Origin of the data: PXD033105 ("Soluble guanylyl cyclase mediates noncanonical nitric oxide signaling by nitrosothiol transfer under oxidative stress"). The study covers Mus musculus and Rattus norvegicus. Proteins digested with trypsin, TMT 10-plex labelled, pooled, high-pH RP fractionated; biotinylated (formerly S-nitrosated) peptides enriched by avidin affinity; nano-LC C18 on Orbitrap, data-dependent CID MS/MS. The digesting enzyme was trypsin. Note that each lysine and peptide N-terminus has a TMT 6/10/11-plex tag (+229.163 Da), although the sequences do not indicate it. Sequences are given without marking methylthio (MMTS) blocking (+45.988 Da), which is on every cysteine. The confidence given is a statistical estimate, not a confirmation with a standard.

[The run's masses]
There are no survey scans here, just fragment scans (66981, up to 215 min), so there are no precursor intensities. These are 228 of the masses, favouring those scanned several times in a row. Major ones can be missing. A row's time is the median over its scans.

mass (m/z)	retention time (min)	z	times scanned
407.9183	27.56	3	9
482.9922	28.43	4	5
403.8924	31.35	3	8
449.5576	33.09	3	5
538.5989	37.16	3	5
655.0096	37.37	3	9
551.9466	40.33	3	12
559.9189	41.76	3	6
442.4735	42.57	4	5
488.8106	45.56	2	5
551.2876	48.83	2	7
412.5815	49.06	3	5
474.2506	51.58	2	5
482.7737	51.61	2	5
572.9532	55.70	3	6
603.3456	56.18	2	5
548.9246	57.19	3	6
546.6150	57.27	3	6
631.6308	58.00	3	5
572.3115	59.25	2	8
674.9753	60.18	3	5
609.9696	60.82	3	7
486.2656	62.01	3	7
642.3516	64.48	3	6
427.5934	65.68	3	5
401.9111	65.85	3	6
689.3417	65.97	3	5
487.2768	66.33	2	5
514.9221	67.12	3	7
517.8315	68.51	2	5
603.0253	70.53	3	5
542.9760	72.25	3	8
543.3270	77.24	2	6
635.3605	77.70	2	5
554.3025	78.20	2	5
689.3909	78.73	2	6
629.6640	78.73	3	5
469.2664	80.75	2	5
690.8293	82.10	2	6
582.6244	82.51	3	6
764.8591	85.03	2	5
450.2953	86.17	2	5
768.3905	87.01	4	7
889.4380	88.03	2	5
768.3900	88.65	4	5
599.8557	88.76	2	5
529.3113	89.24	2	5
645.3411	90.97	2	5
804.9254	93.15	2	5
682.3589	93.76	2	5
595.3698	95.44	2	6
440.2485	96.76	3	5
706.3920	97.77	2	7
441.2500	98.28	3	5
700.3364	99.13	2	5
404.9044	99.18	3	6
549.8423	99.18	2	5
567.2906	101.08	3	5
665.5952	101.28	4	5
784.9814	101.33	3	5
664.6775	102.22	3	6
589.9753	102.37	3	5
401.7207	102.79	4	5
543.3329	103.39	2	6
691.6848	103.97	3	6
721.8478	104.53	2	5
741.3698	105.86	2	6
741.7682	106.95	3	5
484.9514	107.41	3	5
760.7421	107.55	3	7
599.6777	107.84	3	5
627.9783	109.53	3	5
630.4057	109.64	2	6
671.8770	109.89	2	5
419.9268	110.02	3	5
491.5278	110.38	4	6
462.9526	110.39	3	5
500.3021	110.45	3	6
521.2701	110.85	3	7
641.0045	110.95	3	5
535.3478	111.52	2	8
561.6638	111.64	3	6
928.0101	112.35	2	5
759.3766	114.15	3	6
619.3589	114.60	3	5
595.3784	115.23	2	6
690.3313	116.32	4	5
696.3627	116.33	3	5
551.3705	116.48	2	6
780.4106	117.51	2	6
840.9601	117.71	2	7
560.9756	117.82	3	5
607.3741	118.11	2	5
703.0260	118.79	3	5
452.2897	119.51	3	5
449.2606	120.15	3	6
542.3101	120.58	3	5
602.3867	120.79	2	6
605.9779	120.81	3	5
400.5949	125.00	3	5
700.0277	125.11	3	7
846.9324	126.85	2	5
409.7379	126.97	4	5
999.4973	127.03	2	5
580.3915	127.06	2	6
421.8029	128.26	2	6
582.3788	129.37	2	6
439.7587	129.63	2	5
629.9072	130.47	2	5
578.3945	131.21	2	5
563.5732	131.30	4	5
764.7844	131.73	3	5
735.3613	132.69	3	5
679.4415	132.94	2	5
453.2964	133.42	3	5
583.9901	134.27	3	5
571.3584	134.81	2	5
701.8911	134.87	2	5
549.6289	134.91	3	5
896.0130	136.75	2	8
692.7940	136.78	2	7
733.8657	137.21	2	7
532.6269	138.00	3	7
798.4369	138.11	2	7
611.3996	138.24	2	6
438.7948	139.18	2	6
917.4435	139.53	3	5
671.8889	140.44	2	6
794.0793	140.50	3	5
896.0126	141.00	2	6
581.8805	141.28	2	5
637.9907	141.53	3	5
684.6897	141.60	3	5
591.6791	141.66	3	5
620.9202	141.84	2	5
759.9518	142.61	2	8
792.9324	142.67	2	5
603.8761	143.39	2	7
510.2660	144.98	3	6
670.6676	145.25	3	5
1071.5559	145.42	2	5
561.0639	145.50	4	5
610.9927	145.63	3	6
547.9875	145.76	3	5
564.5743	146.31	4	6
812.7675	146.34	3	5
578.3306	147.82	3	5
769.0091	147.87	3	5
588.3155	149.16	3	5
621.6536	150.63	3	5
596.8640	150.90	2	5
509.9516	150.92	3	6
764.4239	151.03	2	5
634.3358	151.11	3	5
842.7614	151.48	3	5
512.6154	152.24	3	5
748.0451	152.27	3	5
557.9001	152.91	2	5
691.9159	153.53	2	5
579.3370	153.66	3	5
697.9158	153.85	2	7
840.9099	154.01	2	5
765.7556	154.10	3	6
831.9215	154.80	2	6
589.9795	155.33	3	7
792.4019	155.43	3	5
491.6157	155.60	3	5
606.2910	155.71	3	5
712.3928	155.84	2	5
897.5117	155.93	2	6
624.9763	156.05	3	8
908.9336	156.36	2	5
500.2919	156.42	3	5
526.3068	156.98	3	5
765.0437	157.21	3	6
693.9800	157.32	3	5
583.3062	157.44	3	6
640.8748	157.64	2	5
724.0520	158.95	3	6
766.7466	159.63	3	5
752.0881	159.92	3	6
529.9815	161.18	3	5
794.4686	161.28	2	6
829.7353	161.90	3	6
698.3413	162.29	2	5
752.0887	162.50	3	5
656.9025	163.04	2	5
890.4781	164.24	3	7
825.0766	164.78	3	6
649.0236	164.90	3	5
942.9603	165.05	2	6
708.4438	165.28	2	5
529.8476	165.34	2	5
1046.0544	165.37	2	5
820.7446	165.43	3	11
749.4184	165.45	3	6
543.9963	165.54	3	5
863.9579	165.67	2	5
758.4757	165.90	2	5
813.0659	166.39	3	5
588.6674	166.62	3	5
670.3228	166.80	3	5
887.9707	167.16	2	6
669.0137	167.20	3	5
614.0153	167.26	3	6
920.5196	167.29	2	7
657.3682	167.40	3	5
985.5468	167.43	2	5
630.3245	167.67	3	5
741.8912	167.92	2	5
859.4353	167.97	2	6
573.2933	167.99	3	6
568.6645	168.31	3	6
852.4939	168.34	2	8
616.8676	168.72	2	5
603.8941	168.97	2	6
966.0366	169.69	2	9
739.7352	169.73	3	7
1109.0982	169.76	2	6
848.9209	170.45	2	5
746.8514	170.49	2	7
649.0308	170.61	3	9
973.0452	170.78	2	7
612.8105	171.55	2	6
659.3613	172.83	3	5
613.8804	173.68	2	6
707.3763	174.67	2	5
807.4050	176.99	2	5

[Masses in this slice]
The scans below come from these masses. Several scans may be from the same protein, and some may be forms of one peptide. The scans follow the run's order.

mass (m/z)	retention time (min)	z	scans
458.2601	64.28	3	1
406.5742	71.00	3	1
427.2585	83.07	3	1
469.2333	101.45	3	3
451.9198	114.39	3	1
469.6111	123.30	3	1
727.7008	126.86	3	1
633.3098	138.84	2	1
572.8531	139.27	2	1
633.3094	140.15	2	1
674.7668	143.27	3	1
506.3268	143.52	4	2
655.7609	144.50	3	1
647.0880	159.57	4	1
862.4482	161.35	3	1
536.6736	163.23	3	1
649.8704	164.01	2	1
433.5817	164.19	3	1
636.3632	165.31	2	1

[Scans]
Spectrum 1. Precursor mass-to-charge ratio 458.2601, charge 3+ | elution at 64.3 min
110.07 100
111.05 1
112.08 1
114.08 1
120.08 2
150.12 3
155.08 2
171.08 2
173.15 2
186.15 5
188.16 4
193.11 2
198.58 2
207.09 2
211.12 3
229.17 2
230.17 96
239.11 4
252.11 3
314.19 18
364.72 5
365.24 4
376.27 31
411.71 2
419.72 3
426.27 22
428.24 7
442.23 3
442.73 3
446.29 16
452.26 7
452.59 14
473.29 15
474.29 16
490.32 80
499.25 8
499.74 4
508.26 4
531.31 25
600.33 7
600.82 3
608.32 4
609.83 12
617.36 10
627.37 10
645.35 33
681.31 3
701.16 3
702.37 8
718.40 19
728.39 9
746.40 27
Leading candidate: PFGNTHNK
Chance of being right: 99%
Protein: Creatine kinase M-type (Ckm, P00564, Rattus norvegicus)
Fragment ions: 110.07 is imm. H, 120.08 is imm. F, 211.12 is internal TH-CO, 230.17 is tag ion, 239.11 is internal TH, 252.11 is internal HN, 314.19 is y3 2+, 364.72 is y4 2+, 376.27 is y1, 442.23 is b6 2+, 446.29 is a2, 452.26 is parent-H2O 3+, 452.59 is parent-NH3 3+, 473.29 is y2-NH3, 474.29 is b2, 490.32 is y2, 499.25 is b7 2+, 531.31 is b3, 617.36 is a4, 627.37 is y3, 645.35 is b4, 718.40 is a5, 728.39 is b5-H2O, 746.40 is b5

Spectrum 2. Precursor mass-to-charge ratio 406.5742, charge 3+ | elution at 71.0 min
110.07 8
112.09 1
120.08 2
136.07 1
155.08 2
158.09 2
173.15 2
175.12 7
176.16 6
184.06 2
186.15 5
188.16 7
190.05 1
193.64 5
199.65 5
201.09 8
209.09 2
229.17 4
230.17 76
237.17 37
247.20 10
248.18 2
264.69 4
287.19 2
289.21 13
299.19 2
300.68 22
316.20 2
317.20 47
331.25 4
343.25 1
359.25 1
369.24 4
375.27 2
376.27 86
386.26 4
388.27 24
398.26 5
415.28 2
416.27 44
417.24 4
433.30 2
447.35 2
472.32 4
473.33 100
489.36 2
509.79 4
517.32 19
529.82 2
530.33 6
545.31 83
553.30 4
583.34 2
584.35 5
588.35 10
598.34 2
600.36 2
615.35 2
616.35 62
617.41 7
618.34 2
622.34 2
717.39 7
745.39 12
Leading candidate: SVEAEPK
Chance of being right: 98%
Protein: Oxysterol-binding protein-related protein 1 (Osbpl1a, Q8K4M9, Rattus norvegicus)
Fragment ions: 201.09 is internal EA, 230.17 is tag ion, 237.17 is y2 2+, 289.21 is a1, 317.20 is b1, 359.25 is y1-NH3, 376.27 is y1, 388.27 is a2, 398.26 is b2-H2O, 416.27 is b2, 473.33 is y2, 517.32 is a3, 545.31 is b3, 584.35 is y3-H2O, 588.35 is a4, 598.34 is b4-H2O, 616.35 is b4, 717.39 is a5, 745.39 is b5

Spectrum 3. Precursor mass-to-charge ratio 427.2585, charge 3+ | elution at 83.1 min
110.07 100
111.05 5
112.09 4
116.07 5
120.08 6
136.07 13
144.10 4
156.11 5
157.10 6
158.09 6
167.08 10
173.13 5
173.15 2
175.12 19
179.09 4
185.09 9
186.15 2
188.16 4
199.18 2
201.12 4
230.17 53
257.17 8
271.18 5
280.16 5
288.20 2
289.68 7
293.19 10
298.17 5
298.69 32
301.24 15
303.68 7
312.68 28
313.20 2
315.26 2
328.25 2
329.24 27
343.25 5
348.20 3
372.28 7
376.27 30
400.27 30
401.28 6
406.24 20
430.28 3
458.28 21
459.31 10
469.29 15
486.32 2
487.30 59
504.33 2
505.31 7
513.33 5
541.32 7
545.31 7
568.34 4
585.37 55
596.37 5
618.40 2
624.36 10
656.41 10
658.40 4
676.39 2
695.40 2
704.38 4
Leading candidate: VASHAPSLLR
Chance of being right: 99%
Protein: BH3-interacting domain death agonist (Bid, Q9JLT6, Rattus norvegicus)
Fragment ions: 110.07 is imm. H, 112.09 is imm. R-NH3, 157.10 is internal PS-CO, 158.09 is y1-NH3, 167.08 is internal PS-H2O, 173.13 is internal SL-CO, 175.12 is y1, 185.09 is internal PS, 201.12 is internal SL, 230.17 is tag ion, 271.18 is y2-NH3, 280.16 is internal PSL-H2O, 288.20 is y2, 293.19 is y5 2+, 298.17 is internal PSL, 301.24 is a1, 303.68 is b4-H2O 2+, 312.68 is b4 2+, 329.24 is b1, 348.20 is b5 2+, 372.28 is a2, 400.27 is b2, 401.28 is y3, 459.31 is a3, 469.29 is b3-H2O, 487.30 is b3, 568.34 is y5-NH3, 585.37 is y5, 596.37 is a4, 624.36 is b4, 656.41 is y6, 695.40 is b5

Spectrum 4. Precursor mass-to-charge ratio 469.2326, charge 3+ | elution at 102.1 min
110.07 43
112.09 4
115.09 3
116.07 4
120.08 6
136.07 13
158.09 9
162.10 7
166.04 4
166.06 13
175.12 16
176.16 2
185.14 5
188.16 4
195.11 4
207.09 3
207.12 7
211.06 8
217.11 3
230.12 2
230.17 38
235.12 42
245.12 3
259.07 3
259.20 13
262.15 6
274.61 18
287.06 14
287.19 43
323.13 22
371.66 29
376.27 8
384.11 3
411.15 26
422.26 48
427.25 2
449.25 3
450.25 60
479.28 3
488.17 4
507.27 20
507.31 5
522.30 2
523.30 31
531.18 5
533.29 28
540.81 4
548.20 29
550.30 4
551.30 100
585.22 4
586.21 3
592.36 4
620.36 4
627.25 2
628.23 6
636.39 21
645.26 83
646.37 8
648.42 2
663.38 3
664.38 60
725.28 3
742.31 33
Leading candidate: GYTLPPHCSR
Chance of being right: 99%
Protein: Creatine kinase M-type (Ckm, P00564, Rattus norvegicus)
Fragment ions: 110.07 is imm. H, 112.09 is imm. R-NH3, 136.07 is imm. Y, 158.09 is y1-NH3, 175.12 is y1, 195.11 is internal PP, 207.12 is internal PH-CO, 230.17 is tag ion, 235.12 is internal PH, 245.12 is y2-NH3, 259.07 is internal HC-CO, 259.20 is a1, 262.15 is y2, 274.61 is y4 2+, 287.06 is internal HC, 287.19 is b1, 323.13 is y5 2+, 371.66 is y6 2+, 384.11 is internal PHC, 411.15 is y3, 422.26 is a2, 450.25 is b2, 523.30 is a3, 531.18 is y4-NH3, 533.29 is b3-H2O, 548.20 is y4, 551.30 is b3, 627.25 is y5-H2O, 628.23 is y5-NH3, 636.39 is a4, 645.26 is y5, 646.37 is b4-H2O, 664.38 is b4, 725.28 is y6-NH3, 742.31 is y6

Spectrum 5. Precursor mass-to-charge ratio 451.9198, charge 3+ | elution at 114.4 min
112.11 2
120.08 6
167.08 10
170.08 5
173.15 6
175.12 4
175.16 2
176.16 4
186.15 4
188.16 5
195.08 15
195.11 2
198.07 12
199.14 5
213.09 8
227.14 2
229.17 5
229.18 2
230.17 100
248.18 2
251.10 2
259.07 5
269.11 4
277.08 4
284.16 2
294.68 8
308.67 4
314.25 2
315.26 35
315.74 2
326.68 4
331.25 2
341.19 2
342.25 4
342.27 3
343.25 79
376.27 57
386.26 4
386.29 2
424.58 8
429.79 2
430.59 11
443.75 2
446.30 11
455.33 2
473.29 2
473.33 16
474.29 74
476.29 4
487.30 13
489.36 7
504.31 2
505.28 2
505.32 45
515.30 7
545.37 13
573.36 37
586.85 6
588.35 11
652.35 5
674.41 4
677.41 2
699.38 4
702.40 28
Leading candidate: LMVEM[+15.9949]EK
Chance of being right: 99%
Protein: Creatine kinase M-type (Ckm, P00564, Rattus norvegicus)
Fragment ions: 230.17 is tag ion, 259.07 is internal EM[+15.9949]-H2O, 277.08 is internal EM[+15.9949], 294.68 is y3-CH4SO 2+, 315.26 is a1, 326.68 is y3 2+, 343.25 is b1, 376.27 is y1, 430.59 is parent-CH4SO 3+, 446.30 is a2, 474.29 is b2, 487.30 is y2-H2O, 505.32 is y2, 545.37 is a3, 573.36 is b3, 588.35 is y3-CH4SO, 652.35 is y3, 674.41 is a4, 702.40 is b4

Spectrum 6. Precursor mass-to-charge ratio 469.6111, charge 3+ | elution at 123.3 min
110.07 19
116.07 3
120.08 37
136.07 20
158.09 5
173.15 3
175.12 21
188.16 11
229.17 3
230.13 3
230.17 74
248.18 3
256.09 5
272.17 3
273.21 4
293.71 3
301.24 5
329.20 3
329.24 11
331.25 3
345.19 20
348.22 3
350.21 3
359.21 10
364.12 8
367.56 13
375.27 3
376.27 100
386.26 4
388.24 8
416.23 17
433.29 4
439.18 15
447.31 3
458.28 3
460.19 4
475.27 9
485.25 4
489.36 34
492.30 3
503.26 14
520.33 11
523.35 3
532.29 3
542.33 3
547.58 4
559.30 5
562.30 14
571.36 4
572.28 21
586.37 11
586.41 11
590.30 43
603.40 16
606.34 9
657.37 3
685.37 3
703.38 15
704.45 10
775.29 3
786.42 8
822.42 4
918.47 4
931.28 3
Leading candidate: DASSLTNLK
Chance of being right: 99%
Protein: Phospholipid phosphatase-related protein type 4 (Plppr4, Q7TMB7, Rattus norvegicus)
Fragment ions: 230.17 is tag ion, 345.19 is b1, 376.27 is y1, 388.24 is a2, 416.23 is b2, 475.27 is a3, 485.25 is b3-H2O, 489.36 is y2, 503.26 is b3, 562.30 is a4, 572.28 is b4-H2O, 586.37 is y3-NH3, 590.30 is b4, 603.40 is y3, 685.37 is b5-H2O, 703.38 is b5, 704.45 is y4, 786.42 is b6-H2O, 918.47 is b7

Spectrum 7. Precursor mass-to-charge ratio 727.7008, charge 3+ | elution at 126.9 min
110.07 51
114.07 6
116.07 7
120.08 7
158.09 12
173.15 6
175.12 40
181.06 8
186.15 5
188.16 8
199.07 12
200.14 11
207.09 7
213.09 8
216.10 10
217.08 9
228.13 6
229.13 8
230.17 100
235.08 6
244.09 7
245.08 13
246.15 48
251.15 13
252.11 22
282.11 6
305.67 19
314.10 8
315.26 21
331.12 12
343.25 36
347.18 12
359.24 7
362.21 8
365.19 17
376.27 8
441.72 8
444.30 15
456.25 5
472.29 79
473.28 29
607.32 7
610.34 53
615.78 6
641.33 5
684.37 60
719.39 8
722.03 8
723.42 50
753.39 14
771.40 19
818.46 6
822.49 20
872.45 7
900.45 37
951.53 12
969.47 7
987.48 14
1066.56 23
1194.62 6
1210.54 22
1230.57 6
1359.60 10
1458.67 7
Leading candidate: IEPDSESQDEVIHNIAR
Chance of being right: 99%
Protein: BH3-interacting domain death agonist (Bid, Q9JLT6, Rattus norvegicus)
Fragment ions: 110.07 is imm. H, 158.09 is y1-NH3, 175.12 is y1, 199.07 is internal SE-H2O, 200.14 is internal NI-CO, 213.09 is internal PD, 216.10 is internal SQ, 217.08 is internal SE, 228.13 is internal NI, 229.13 is y2-NH3, 230.17 is tag ion, 244.09 is internal QD, 245.08 is internal DE, 246.15 is y2, 251.15 is internal IH, 252.11 is internal HN, 305.67 is y5 2+, 315.26 is a1, 331.12 is internal SQD, 343.25 is b1, 359.24 is y3, 362.21 is y6 2+, 365.19 is internal IHN, 444.30 is a2, 456.25 is y4-NH3, 472.29 is b2, 473.28 is y4, 610.34 is y5, 641.33 is y11 2+, 684.37 is b4, 722.03 is parent-NH3 3+, 723.42 is y6, 753.39 is b5-H2O, 771.40 is b5, 822.49 is y7, 872.45 is a6, 900.45 is b6, 951.53 is y8, 969.47 is b7-H2O, 987.48 is b7, 1066.56 is y9, 1194.62 is y10, 1230.57 is b9, 1359.60 is b10, 1458.67 is b11

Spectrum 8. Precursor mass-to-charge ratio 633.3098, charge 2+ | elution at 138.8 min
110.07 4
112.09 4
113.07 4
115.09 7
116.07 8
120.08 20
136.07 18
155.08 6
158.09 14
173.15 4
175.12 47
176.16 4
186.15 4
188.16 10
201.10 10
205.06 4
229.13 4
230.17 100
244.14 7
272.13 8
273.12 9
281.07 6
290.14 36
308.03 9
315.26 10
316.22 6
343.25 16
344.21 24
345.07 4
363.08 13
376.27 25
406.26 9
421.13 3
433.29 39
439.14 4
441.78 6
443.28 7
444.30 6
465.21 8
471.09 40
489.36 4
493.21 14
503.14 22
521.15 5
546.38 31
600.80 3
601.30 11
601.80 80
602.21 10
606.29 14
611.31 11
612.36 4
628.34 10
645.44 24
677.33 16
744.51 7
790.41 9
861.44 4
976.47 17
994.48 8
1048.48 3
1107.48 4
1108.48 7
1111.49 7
Leading candidate: NCLALADDR
Chance of being right: 99%
Protein: Core histone macro-H2A.1 (Macroh2a1, Q02874, Rattus norvegicus)
Fragment ions: 112.09 is imm. R-NH3, 158.09 is y1-NH3, 175.12 is y1, 230.17 is tag ion, 272.13 is y2-H2O, 273.12 is y2-NH3, 290.14 is y2, 316.22 is a1, 344.21 is b1, 465.21 is a2, 493.21 is b2, 606.29 is b3, 677.33 is b4, 790.41 is b5, 861.44 is b6, 976.47 is b7

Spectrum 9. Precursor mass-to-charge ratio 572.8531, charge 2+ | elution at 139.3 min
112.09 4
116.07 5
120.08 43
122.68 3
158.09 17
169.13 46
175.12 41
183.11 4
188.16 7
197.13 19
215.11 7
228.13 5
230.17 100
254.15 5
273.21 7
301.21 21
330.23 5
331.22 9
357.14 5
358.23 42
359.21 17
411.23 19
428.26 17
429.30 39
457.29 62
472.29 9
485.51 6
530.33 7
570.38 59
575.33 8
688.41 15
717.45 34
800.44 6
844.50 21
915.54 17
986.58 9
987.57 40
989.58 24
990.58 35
Leading candidate: AGVIFPVGR
Chance of being right: 99%
Protein: Core histone macro-H2A.1 (Macroh2a1, Q02874, Rattus norvegicus) (or a close relative)
Fragment ions: 112.09 is imm. R-NH3, 120.08 is imm. F, 158.09 is y1-NH3, 169.13 is internal PV-CO, 175.12 is y1, 197.13 is internal PV, 215.11 is y2-NH3, 230.17 is tag ion, 254.15 is internal PVG, 273.21 is a1, 301.21 is b1, 330.23 is a2, 358.23 is b2, 411.23 is y4-NH3, 428.26 is y4, 429.30 is a3, 457.29 is b3, 570.38 is b4, 575.33 is y5, 688.41 is y6, 717.45 is b5, 844.50 is y8

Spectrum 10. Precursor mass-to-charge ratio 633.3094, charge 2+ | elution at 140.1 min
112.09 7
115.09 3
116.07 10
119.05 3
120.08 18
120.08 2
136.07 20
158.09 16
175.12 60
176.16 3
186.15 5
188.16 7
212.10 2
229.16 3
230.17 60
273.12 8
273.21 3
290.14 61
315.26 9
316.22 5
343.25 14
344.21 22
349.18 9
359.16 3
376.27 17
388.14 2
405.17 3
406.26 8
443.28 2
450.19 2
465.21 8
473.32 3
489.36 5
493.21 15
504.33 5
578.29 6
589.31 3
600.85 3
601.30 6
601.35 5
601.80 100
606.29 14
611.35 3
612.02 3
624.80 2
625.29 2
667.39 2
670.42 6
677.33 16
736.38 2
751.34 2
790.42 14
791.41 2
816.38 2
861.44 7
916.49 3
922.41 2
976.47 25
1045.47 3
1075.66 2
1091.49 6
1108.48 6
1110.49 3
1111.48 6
Same precursor as scan 8. Shared peaks include that scan's b2, b3, b4, b5, b6, b7, y1 and y2.
Leading candidate: NCLALADDR
Chance of being right: 99%
Protein: Core histone macro-H2A.1 (Macroh2a1, Q02874, Rattus norvegicus)
Fragment ions: 112.09 is imm. R-NH3, 158.09 is y1-NH3, 175.12 is y1, 230.17 is tag ion, 273.12 is y2-NH3, 290.14 is y2, 316.22 is a1, 344.21 is b1, 388.14 is y3-NH3, 405.17 is y3, 465.21 is a2, 493.21 is b2, 578.29 is a3, 606.29 is b3, 624.80 is parent-NH3 2+, 625.29 is parent-NH3 2+ isotope, 677.33 is b4, 790.42 is b5, 861.44 is b6, 922.41 is y8, 976.47 is b7, 1091.49 is b8

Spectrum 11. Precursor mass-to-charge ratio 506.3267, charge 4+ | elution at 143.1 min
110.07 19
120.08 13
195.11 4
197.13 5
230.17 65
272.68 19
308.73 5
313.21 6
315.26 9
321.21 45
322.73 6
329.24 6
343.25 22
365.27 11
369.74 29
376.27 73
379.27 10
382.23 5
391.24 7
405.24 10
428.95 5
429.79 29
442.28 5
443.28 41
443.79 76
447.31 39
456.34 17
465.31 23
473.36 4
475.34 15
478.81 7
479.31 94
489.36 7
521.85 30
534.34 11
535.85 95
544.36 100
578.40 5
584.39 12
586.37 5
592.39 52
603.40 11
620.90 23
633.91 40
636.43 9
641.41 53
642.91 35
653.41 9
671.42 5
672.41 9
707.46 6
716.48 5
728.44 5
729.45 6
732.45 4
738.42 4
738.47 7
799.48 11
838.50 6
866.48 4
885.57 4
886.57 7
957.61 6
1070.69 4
Leading candidate: GKLEAIITPPPAK
Chance of being right: 99%
Protein: Core histone macro-H2A.1 (Macroh2a1, Q02874, Rattus norvegicus)
Fragment ions: 195.11 is internal PP, 230.17 is tag ion, 272.68 is y3 2+, 321.21 is y4 2+, 322.73 is b2 2+, 369.74 is y5 2+, 376.27 is y1, 379.27 is b3 2+, 443.79 is b4 2+, 447.31 is y2, 479.31 is b5 2+, 535.85 is b6 2+, 544.36 is y3, 592.39 is b7 2+, 633.91 is b8-H2O 2+, 641.41 is y4, 642.91 is b8 2+, 671.42 is internal KLEA, 738.47 is y5, 886.57 is b4, 957.61 is b5, 1070.69 is b6
Looks chimeric with: VNPIQGFSAK/3 at m/z 506.97, with 443.28 is b2, 534.34 is y3, 653.41 is b4, 838.50 is b6, 866.48 is y6

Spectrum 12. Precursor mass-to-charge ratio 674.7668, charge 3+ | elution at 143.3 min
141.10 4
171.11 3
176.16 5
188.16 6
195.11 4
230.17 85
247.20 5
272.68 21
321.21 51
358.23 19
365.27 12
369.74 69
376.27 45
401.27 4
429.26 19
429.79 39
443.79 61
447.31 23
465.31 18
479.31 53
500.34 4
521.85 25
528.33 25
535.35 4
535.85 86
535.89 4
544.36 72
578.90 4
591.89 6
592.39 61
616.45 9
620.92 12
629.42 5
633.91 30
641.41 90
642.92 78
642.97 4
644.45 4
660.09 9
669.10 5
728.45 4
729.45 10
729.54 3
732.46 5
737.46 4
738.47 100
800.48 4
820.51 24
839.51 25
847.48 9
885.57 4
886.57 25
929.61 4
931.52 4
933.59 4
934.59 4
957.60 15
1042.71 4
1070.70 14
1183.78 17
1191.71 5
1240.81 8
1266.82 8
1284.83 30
Same neutral mass as scan 11, at another charge and at about the same time. Recurring here: scan 11's y1, y2, y3, y3 2+, y4, y4 2+, y5 and y5 2+.
Leading candidate: GKLEAIITPPPAK
Chance of being right: 99%
Protein: Core histone macro-H2A.1 (Macroh2a1, Q02874, Rattus norvegicus)
Fragment ions: 195.11 is internal PP, 230.17 is tag ion, 272.68 is y3 2+, 321.21 is y4 2+, 369.74 is y5 2+, 376.27 is y1, 443.79 is b4 2+, 447.31 is y2, 479.31 is b5 2+, 535.85 is b6 2+, 544.36 is y3, 592.39 is b7 2+, 616.45 is a2, 633.91 is b8-H2O 2+, 641.41 is y4, 642.92 is b8 2+, 644.45 is b2, 729.54 is a3, 738.47 is y5, 839.51 is y6, 886.57 is b4, 929.61 is a5, 934.59 is y7-H2O, 957.60 is b5, 1070.70 is b6, 1183.78 is b7, 1266.82 is b8-H2O, 1284.83 is b8

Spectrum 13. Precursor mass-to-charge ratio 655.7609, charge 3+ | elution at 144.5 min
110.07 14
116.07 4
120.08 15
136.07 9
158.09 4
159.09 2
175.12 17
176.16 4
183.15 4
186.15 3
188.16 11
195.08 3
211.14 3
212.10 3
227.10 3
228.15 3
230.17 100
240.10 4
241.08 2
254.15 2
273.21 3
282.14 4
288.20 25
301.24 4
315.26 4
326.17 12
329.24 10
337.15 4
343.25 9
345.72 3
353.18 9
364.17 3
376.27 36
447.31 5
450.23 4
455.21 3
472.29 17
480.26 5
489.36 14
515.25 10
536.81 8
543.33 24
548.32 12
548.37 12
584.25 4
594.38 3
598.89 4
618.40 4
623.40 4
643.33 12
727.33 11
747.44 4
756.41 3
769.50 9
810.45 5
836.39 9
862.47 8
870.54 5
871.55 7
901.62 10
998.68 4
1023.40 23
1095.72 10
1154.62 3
Leading candidate: LEAIITPPPAKK
Chance of being right: 99%
Protein: Core histone macro-H2A.1 (Macroh2a1, Q02874, Rattus norvegicus)
Fragment ions: 230.17 is tag ion, 315.26 is a1, 343.25 is b1, 376.27 is y1, 472.29 is b2, 543.33 is b3, 548.37 is y6 2+, 598.89 is y7 2+, 623.40 is internal PPAK, 769.50 is b5, 870.54 is b6, 901.62 is y4, 998.68 is y5, 1095.72 is y6

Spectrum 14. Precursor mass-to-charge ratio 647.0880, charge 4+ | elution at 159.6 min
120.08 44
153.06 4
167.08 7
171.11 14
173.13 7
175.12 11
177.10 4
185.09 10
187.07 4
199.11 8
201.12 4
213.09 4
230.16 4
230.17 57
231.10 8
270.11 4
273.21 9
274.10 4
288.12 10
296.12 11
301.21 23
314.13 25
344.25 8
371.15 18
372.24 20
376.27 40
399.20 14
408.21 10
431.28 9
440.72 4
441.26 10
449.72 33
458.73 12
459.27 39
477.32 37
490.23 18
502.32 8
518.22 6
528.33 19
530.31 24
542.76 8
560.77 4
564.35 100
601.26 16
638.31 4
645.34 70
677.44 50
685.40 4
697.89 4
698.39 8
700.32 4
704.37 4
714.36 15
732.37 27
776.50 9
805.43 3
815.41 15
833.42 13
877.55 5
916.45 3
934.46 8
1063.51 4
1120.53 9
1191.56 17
Leading candidate: AASADSTTEGAPTDGFTVLSTK
Chance of being right: 99%
Protein: Core histone macro-H2A.1 (Macroh2a1, Q02874, Rattus norvegicus)
Fragment ions: 120.08 is imm. F, 171.11 is internal PT-CO, 173.13 is internal TV-CO, 187.07 is internal AD, 199.11 is internal PT, 201.12 is internal TV, 213.09 is internal TE-H2O, 230.16 is y2-H2O 2+, 230.17 is tag ion, 231.10 is internal TE, 270.11 is internal TEG-H2O, 273.21 is a1, 274.10 is internal SAD, 288.12 is internal TEG, 296.12 is internal PTD-H2O, 301.21 is b1, 314.13 is internal PTD, 344.25 is a2, 371.15 is internal PTDG, 372.24 is b2, 376.27 is y1, 431.28 is a3, 441.26 is b3-H2O, 459.27 is b3, 477.32 is y2, 502.32 is a4, 518.22 is internal PTDGF, 530.31 is b4, 564.35 is y3, 645.34 is b5, 677.44 is y4, 697.89 is y11 2+, 704.37 is a6, 714.36 is b6-H2O, 732.37 is b6, 776.50 is y5, 805.43 is a7, 815.41 is b7-H2O, 833.42 is b7, 877.55 is y6, 916.45 is b8-H2O, 934.46 is b8, 1063.51 is b9, 1120.53 is b10, 1191.56 is b11

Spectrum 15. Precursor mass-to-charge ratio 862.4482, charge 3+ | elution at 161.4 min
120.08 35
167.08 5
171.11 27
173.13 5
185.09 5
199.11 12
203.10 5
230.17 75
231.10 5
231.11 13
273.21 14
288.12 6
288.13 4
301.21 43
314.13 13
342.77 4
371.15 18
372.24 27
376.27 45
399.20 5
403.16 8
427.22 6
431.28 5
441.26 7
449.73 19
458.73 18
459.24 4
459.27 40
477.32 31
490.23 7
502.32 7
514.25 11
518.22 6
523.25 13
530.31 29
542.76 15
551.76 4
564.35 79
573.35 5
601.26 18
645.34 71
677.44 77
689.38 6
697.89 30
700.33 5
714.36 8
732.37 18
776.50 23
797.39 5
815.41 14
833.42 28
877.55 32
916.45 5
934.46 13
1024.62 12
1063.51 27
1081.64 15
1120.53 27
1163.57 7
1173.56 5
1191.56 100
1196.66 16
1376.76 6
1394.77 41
The same neutral mass as scan 14, at another charge, but 2 min later. Recurring here: that scan's b11, y1, y2, y3, y4, y5, y6 and y11 2+.
Leading candidate: AASADSTTEGAPTDGFTVLSTK
Chance of being right: 99%
Protein: Core histone macro-H2A.1 (Macroh2a1, Q02874, Rattus norvegicus)
Fragment ions: 120.08 is imm. F, 171.11 is internal PT-CO, 185.09 is internal TT-H2O, 199.11 is internal PT, 203.10 is internal TT, 230.17 is tag ion, 231.10 is internal TE, 273.21 is a1, 288.12 is internal TEG, 301.21 is b1, 314.13 is internal PTD, 371.15 is internal PTDG, 372.24 is b2, 376.27 is y1, 431.28 is a3, 441.26 is b3-H2O, 459.27 is b3, 477.32 is y2, 502.32 is a4, 518.22 is internal PTDGF, 530.31 is b4, 564.35 is y3, 645.34 is b5, 677.44 is y4, 697.89 is y11 2+, 714.36 is b6-H2O, 732.37 is b6, 776.50 is y5, 815.41 is b7-H2O, 833.42 is b7, 877.55 is y6, 916.45 is b8-H2O, 934.46 is b8, 1024.62 is y7, 1063.51 is b9, 1081.64 is y8, 1120.53 is b10, 1163.57 is a11, 1173.56 is b11-H2O, 1191.56 is b11, 1196.66 is y9, 1376.76 is y11-H2O, 1394.77 is y11

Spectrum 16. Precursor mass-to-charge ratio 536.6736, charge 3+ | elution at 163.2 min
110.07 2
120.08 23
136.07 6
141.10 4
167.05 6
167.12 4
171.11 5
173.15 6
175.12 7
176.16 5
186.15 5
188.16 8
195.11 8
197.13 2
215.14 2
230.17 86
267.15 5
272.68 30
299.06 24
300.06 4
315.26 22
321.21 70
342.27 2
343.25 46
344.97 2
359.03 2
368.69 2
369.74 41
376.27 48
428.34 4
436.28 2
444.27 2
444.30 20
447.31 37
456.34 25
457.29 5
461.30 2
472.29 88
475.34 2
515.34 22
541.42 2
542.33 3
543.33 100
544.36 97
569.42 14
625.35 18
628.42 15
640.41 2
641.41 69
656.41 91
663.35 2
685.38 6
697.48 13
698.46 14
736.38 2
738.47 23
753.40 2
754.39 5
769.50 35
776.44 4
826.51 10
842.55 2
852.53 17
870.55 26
Compared with scan 13, the neutral mass is about 357.26 Da lighter. The peaks in common include that scan's b1, b2, b3, b5, b6 and y1. Moved by the same mass, divided by the ion's charge: scan 13's y4 to 544.36 (y3 here), y5 to 641.41 (y4 here), y6 to 738.47 (y5 here), y6 2+ to 369.74 (y5 2+ here).
Leading candidate: LEAIITPPPAK
Chance of being right: 99%
Protein: Core histone macro-H2A.1 (Macroh2a1, Q02874, Rattus norvegicus)
Fragment ions: 167.12 is internal PP-CO, 195.11 is internal PP, 197.13 is internal IT-H2O, 215.14 is internal IT, 230.17 is tag ion, 272.68 is y3 2+, 315.26 is a1, 321.21 is y4 2+, 343.25 is b1, 369.74 is y5 2+, 376.27 is y1, 444.30 is a2, 447.31 is y2, 472.29 is b2, 515.34 is a3, 543.33 is b3, 544.36 is y3, 628.42 is a4, 641.41 is y4, 656.41 is b4, 738.47 is y5, 769.50 is b5, 842.55 is a6, 852.53 is b6-H2O, 870.55 is b6

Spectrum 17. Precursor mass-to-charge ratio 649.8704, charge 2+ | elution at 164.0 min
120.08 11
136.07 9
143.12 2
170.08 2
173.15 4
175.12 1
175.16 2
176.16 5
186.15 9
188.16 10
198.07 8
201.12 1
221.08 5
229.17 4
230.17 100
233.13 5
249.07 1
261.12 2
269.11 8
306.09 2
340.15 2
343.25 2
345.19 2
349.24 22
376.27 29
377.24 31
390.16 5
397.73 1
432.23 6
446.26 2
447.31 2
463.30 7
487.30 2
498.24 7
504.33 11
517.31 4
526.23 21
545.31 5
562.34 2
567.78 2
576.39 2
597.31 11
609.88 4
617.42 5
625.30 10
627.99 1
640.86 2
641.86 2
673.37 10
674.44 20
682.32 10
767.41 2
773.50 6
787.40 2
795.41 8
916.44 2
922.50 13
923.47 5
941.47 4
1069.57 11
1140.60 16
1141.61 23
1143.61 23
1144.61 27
Leading candidate: FCVGLQK
Chance of being right: 99%
Protein: Creatine kinase M-type (Ckm, P00564, Rattus norvegicus)
Fragment ions: 120.08 is imm. F, 230.17 is tag ion, 306.09 is internal CVG, 349.24 is a1, 376.27 is y1, 377.24 is b1, 487.30 is y2-NH3, 498.24 is a2, 504.33 is y2, 526.23 is b2, 597.31 is a3, 617.42 is y3, 625.30 is b3, 640.86 is parent-H2O 2+, 674.44 is y4, 682.32 is b4, 767.41 is a5, 773.50 is y5, 795.41 is b5, 922.50 is y6, 923.47 is b6

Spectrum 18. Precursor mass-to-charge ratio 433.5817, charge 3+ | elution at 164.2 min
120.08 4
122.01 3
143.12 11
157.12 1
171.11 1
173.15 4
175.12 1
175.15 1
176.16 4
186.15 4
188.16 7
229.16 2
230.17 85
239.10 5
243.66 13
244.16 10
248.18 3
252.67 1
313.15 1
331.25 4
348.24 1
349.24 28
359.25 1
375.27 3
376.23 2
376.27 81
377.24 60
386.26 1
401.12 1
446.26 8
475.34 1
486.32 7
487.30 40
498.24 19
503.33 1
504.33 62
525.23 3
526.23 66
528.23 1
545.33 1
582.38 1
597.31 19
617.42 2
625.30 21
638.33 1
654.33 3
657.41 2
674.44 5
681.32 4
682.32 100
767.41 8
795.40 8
Same neutral mass as scan 17, in a different charge state and at about the same time. Recurring here: scan 17's b2, b3, b4, b5, y1, y2, y3 and y4.
Leading candidate: FCVGLQK
Chance of being right: 99%
Protein: Creatine kinase M-type (Ckm, P00564, Rattus norvegicus)
Fragment ions: 120.08 is imm. F, 143.12 is internal GL-CO, 171.11 is internal GL, 230.17 is tag ion, 244.16 is y2-NH3 2+, 252.67 is y2 2+, 349.24 is a1, 359.25 is y1-NH3, 376.27 is y1, 377.24 is b1, 486.32 is y2-H2O, 487.30 is y2-NH3, 498.24 is a2, 504.33 is y2, 526.23 is b2, 597.31 is a3, 617.42 is y3, 625.30 is b3, 654.33 is a4, 657.41 is y4-NH3, 674.44 is y4, 682.32 is b4, 767.41 is a5, 795.40 is b5

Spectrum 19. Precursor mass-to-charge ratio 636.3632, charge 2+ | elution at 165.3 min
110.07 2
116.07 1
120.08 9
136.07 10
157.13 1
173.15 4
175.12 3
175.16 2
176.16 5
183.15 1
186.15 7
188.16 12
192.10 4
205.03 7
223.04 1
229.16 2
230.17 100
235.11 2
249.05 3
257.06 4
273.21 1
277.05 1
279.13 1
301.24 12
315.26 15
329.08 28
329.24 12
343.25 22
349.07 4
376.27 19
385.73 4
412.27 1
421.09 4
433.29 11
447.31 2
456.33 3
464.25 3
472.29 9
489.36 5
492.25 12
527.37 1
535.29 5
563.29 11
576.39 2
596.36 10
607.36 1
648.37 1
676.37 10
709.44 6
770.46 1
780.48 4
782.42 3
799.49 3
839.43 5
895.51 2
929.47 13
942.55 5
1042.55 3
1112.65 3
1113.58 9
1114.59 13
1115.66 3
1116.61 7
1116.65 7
Leading candidate: LCALYGK
Chance of being right: 99%
Protein: Oxysterol-binding protein-related protein 1 (Osbpl1a, Q8K4M9, Rattus norvegicus)
Fragment ions: 136.07 is imm. Y, 230.17 is tag ion, 315.26 is a1, 343.25 is b1, 376.27 is y1, 433.29 is y2, 464.25 is a2, 492.25 is b2, 535.29 is a3, 563.29 is b3, 596.36 is y3, 648.37 is a4, 676.37 is b4, 709.44 is y4, 780.48 is y5, 839.43 is b5, 929.47 is y6

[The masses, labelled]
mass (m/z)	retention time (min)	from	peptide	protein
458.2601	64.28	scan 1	PFGNTHNK	Ckm
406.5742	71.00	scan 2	SVEAEPK	Osbpl1a
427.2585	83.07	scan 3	VASHAPSLLR	Bid
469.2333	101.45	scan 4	GYTLPPHCSR	Ckm
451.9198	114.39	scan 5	LMVEM[+15.9949]EK	Ckm
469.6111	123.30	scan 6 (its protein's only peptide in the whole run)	DASSLTNLK	Plppr4 (rests on one peptide)
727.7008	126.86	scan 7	IEPDSESQDEVIHNIAR	Bid
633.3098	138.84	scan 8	NCLALADDR	Macroh2a1
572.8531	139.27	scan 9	AGVIFPVGR	Macroh2a1 (or a close relative)
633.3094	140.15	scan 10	NCLALADDR	Macroh2a1
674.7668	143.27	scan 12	GKLEAIITPPPAK	Macroh2a1
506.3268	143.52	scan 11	GKLEAIITPPPAK	Macroh2a1
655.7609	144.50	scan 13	LEAIITPPPAKK	Macroh2a1
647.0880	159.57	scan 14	AASADSTTEGAPTDGFTVLSTK	Macroh2a1
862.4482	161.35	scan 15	AASADSTTEGAPTDGFTVLSTK	Macroh2a1
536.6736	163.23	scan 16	LEAIITPPPAK	Macroh2a1
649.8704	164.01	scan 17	FCVGLQK	Ckm
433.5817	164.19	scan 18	FCVGLQK	Ckm
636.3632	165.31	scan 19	LCALYGK	Osbpl1a

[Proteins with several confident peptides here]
- Scans 1, 4, 5, 17 and 18: 4 peptides of Creatine kinase M-type (Ckm, P00564, Rattus norvegicus). These scans cover residues 2-9, 139-148, 253-259 and 359-365 of its 381 residues.
- Scans 2 and 19: 2 peptides of Oxysterol-binding protein-related protein 1 (Osbpl1a, Q8K4M9, Rattus norvegicus). These scans cover residues 683-689 and 768-774 of its 950 residues.
- Scans 3 and 7: 2 peptides of BH3-interacting domain death agonist (Bid, Q9JLT6, Rattus norvegicus). These scans cover residues 73-89 and 160-169 of its 196 residues.
- Scans 8, 9, 10, 11, 12, 13, 14, 15 and 16: 6 peptides of Core histone macro-H2A.1 (Macroh2a1, Q02874, Rattus norvegicus). These scans cover residues 19-27, 122-135, 167-188 and 292-300 of its 368 residues. 1 of the peptides could also come from a close relative.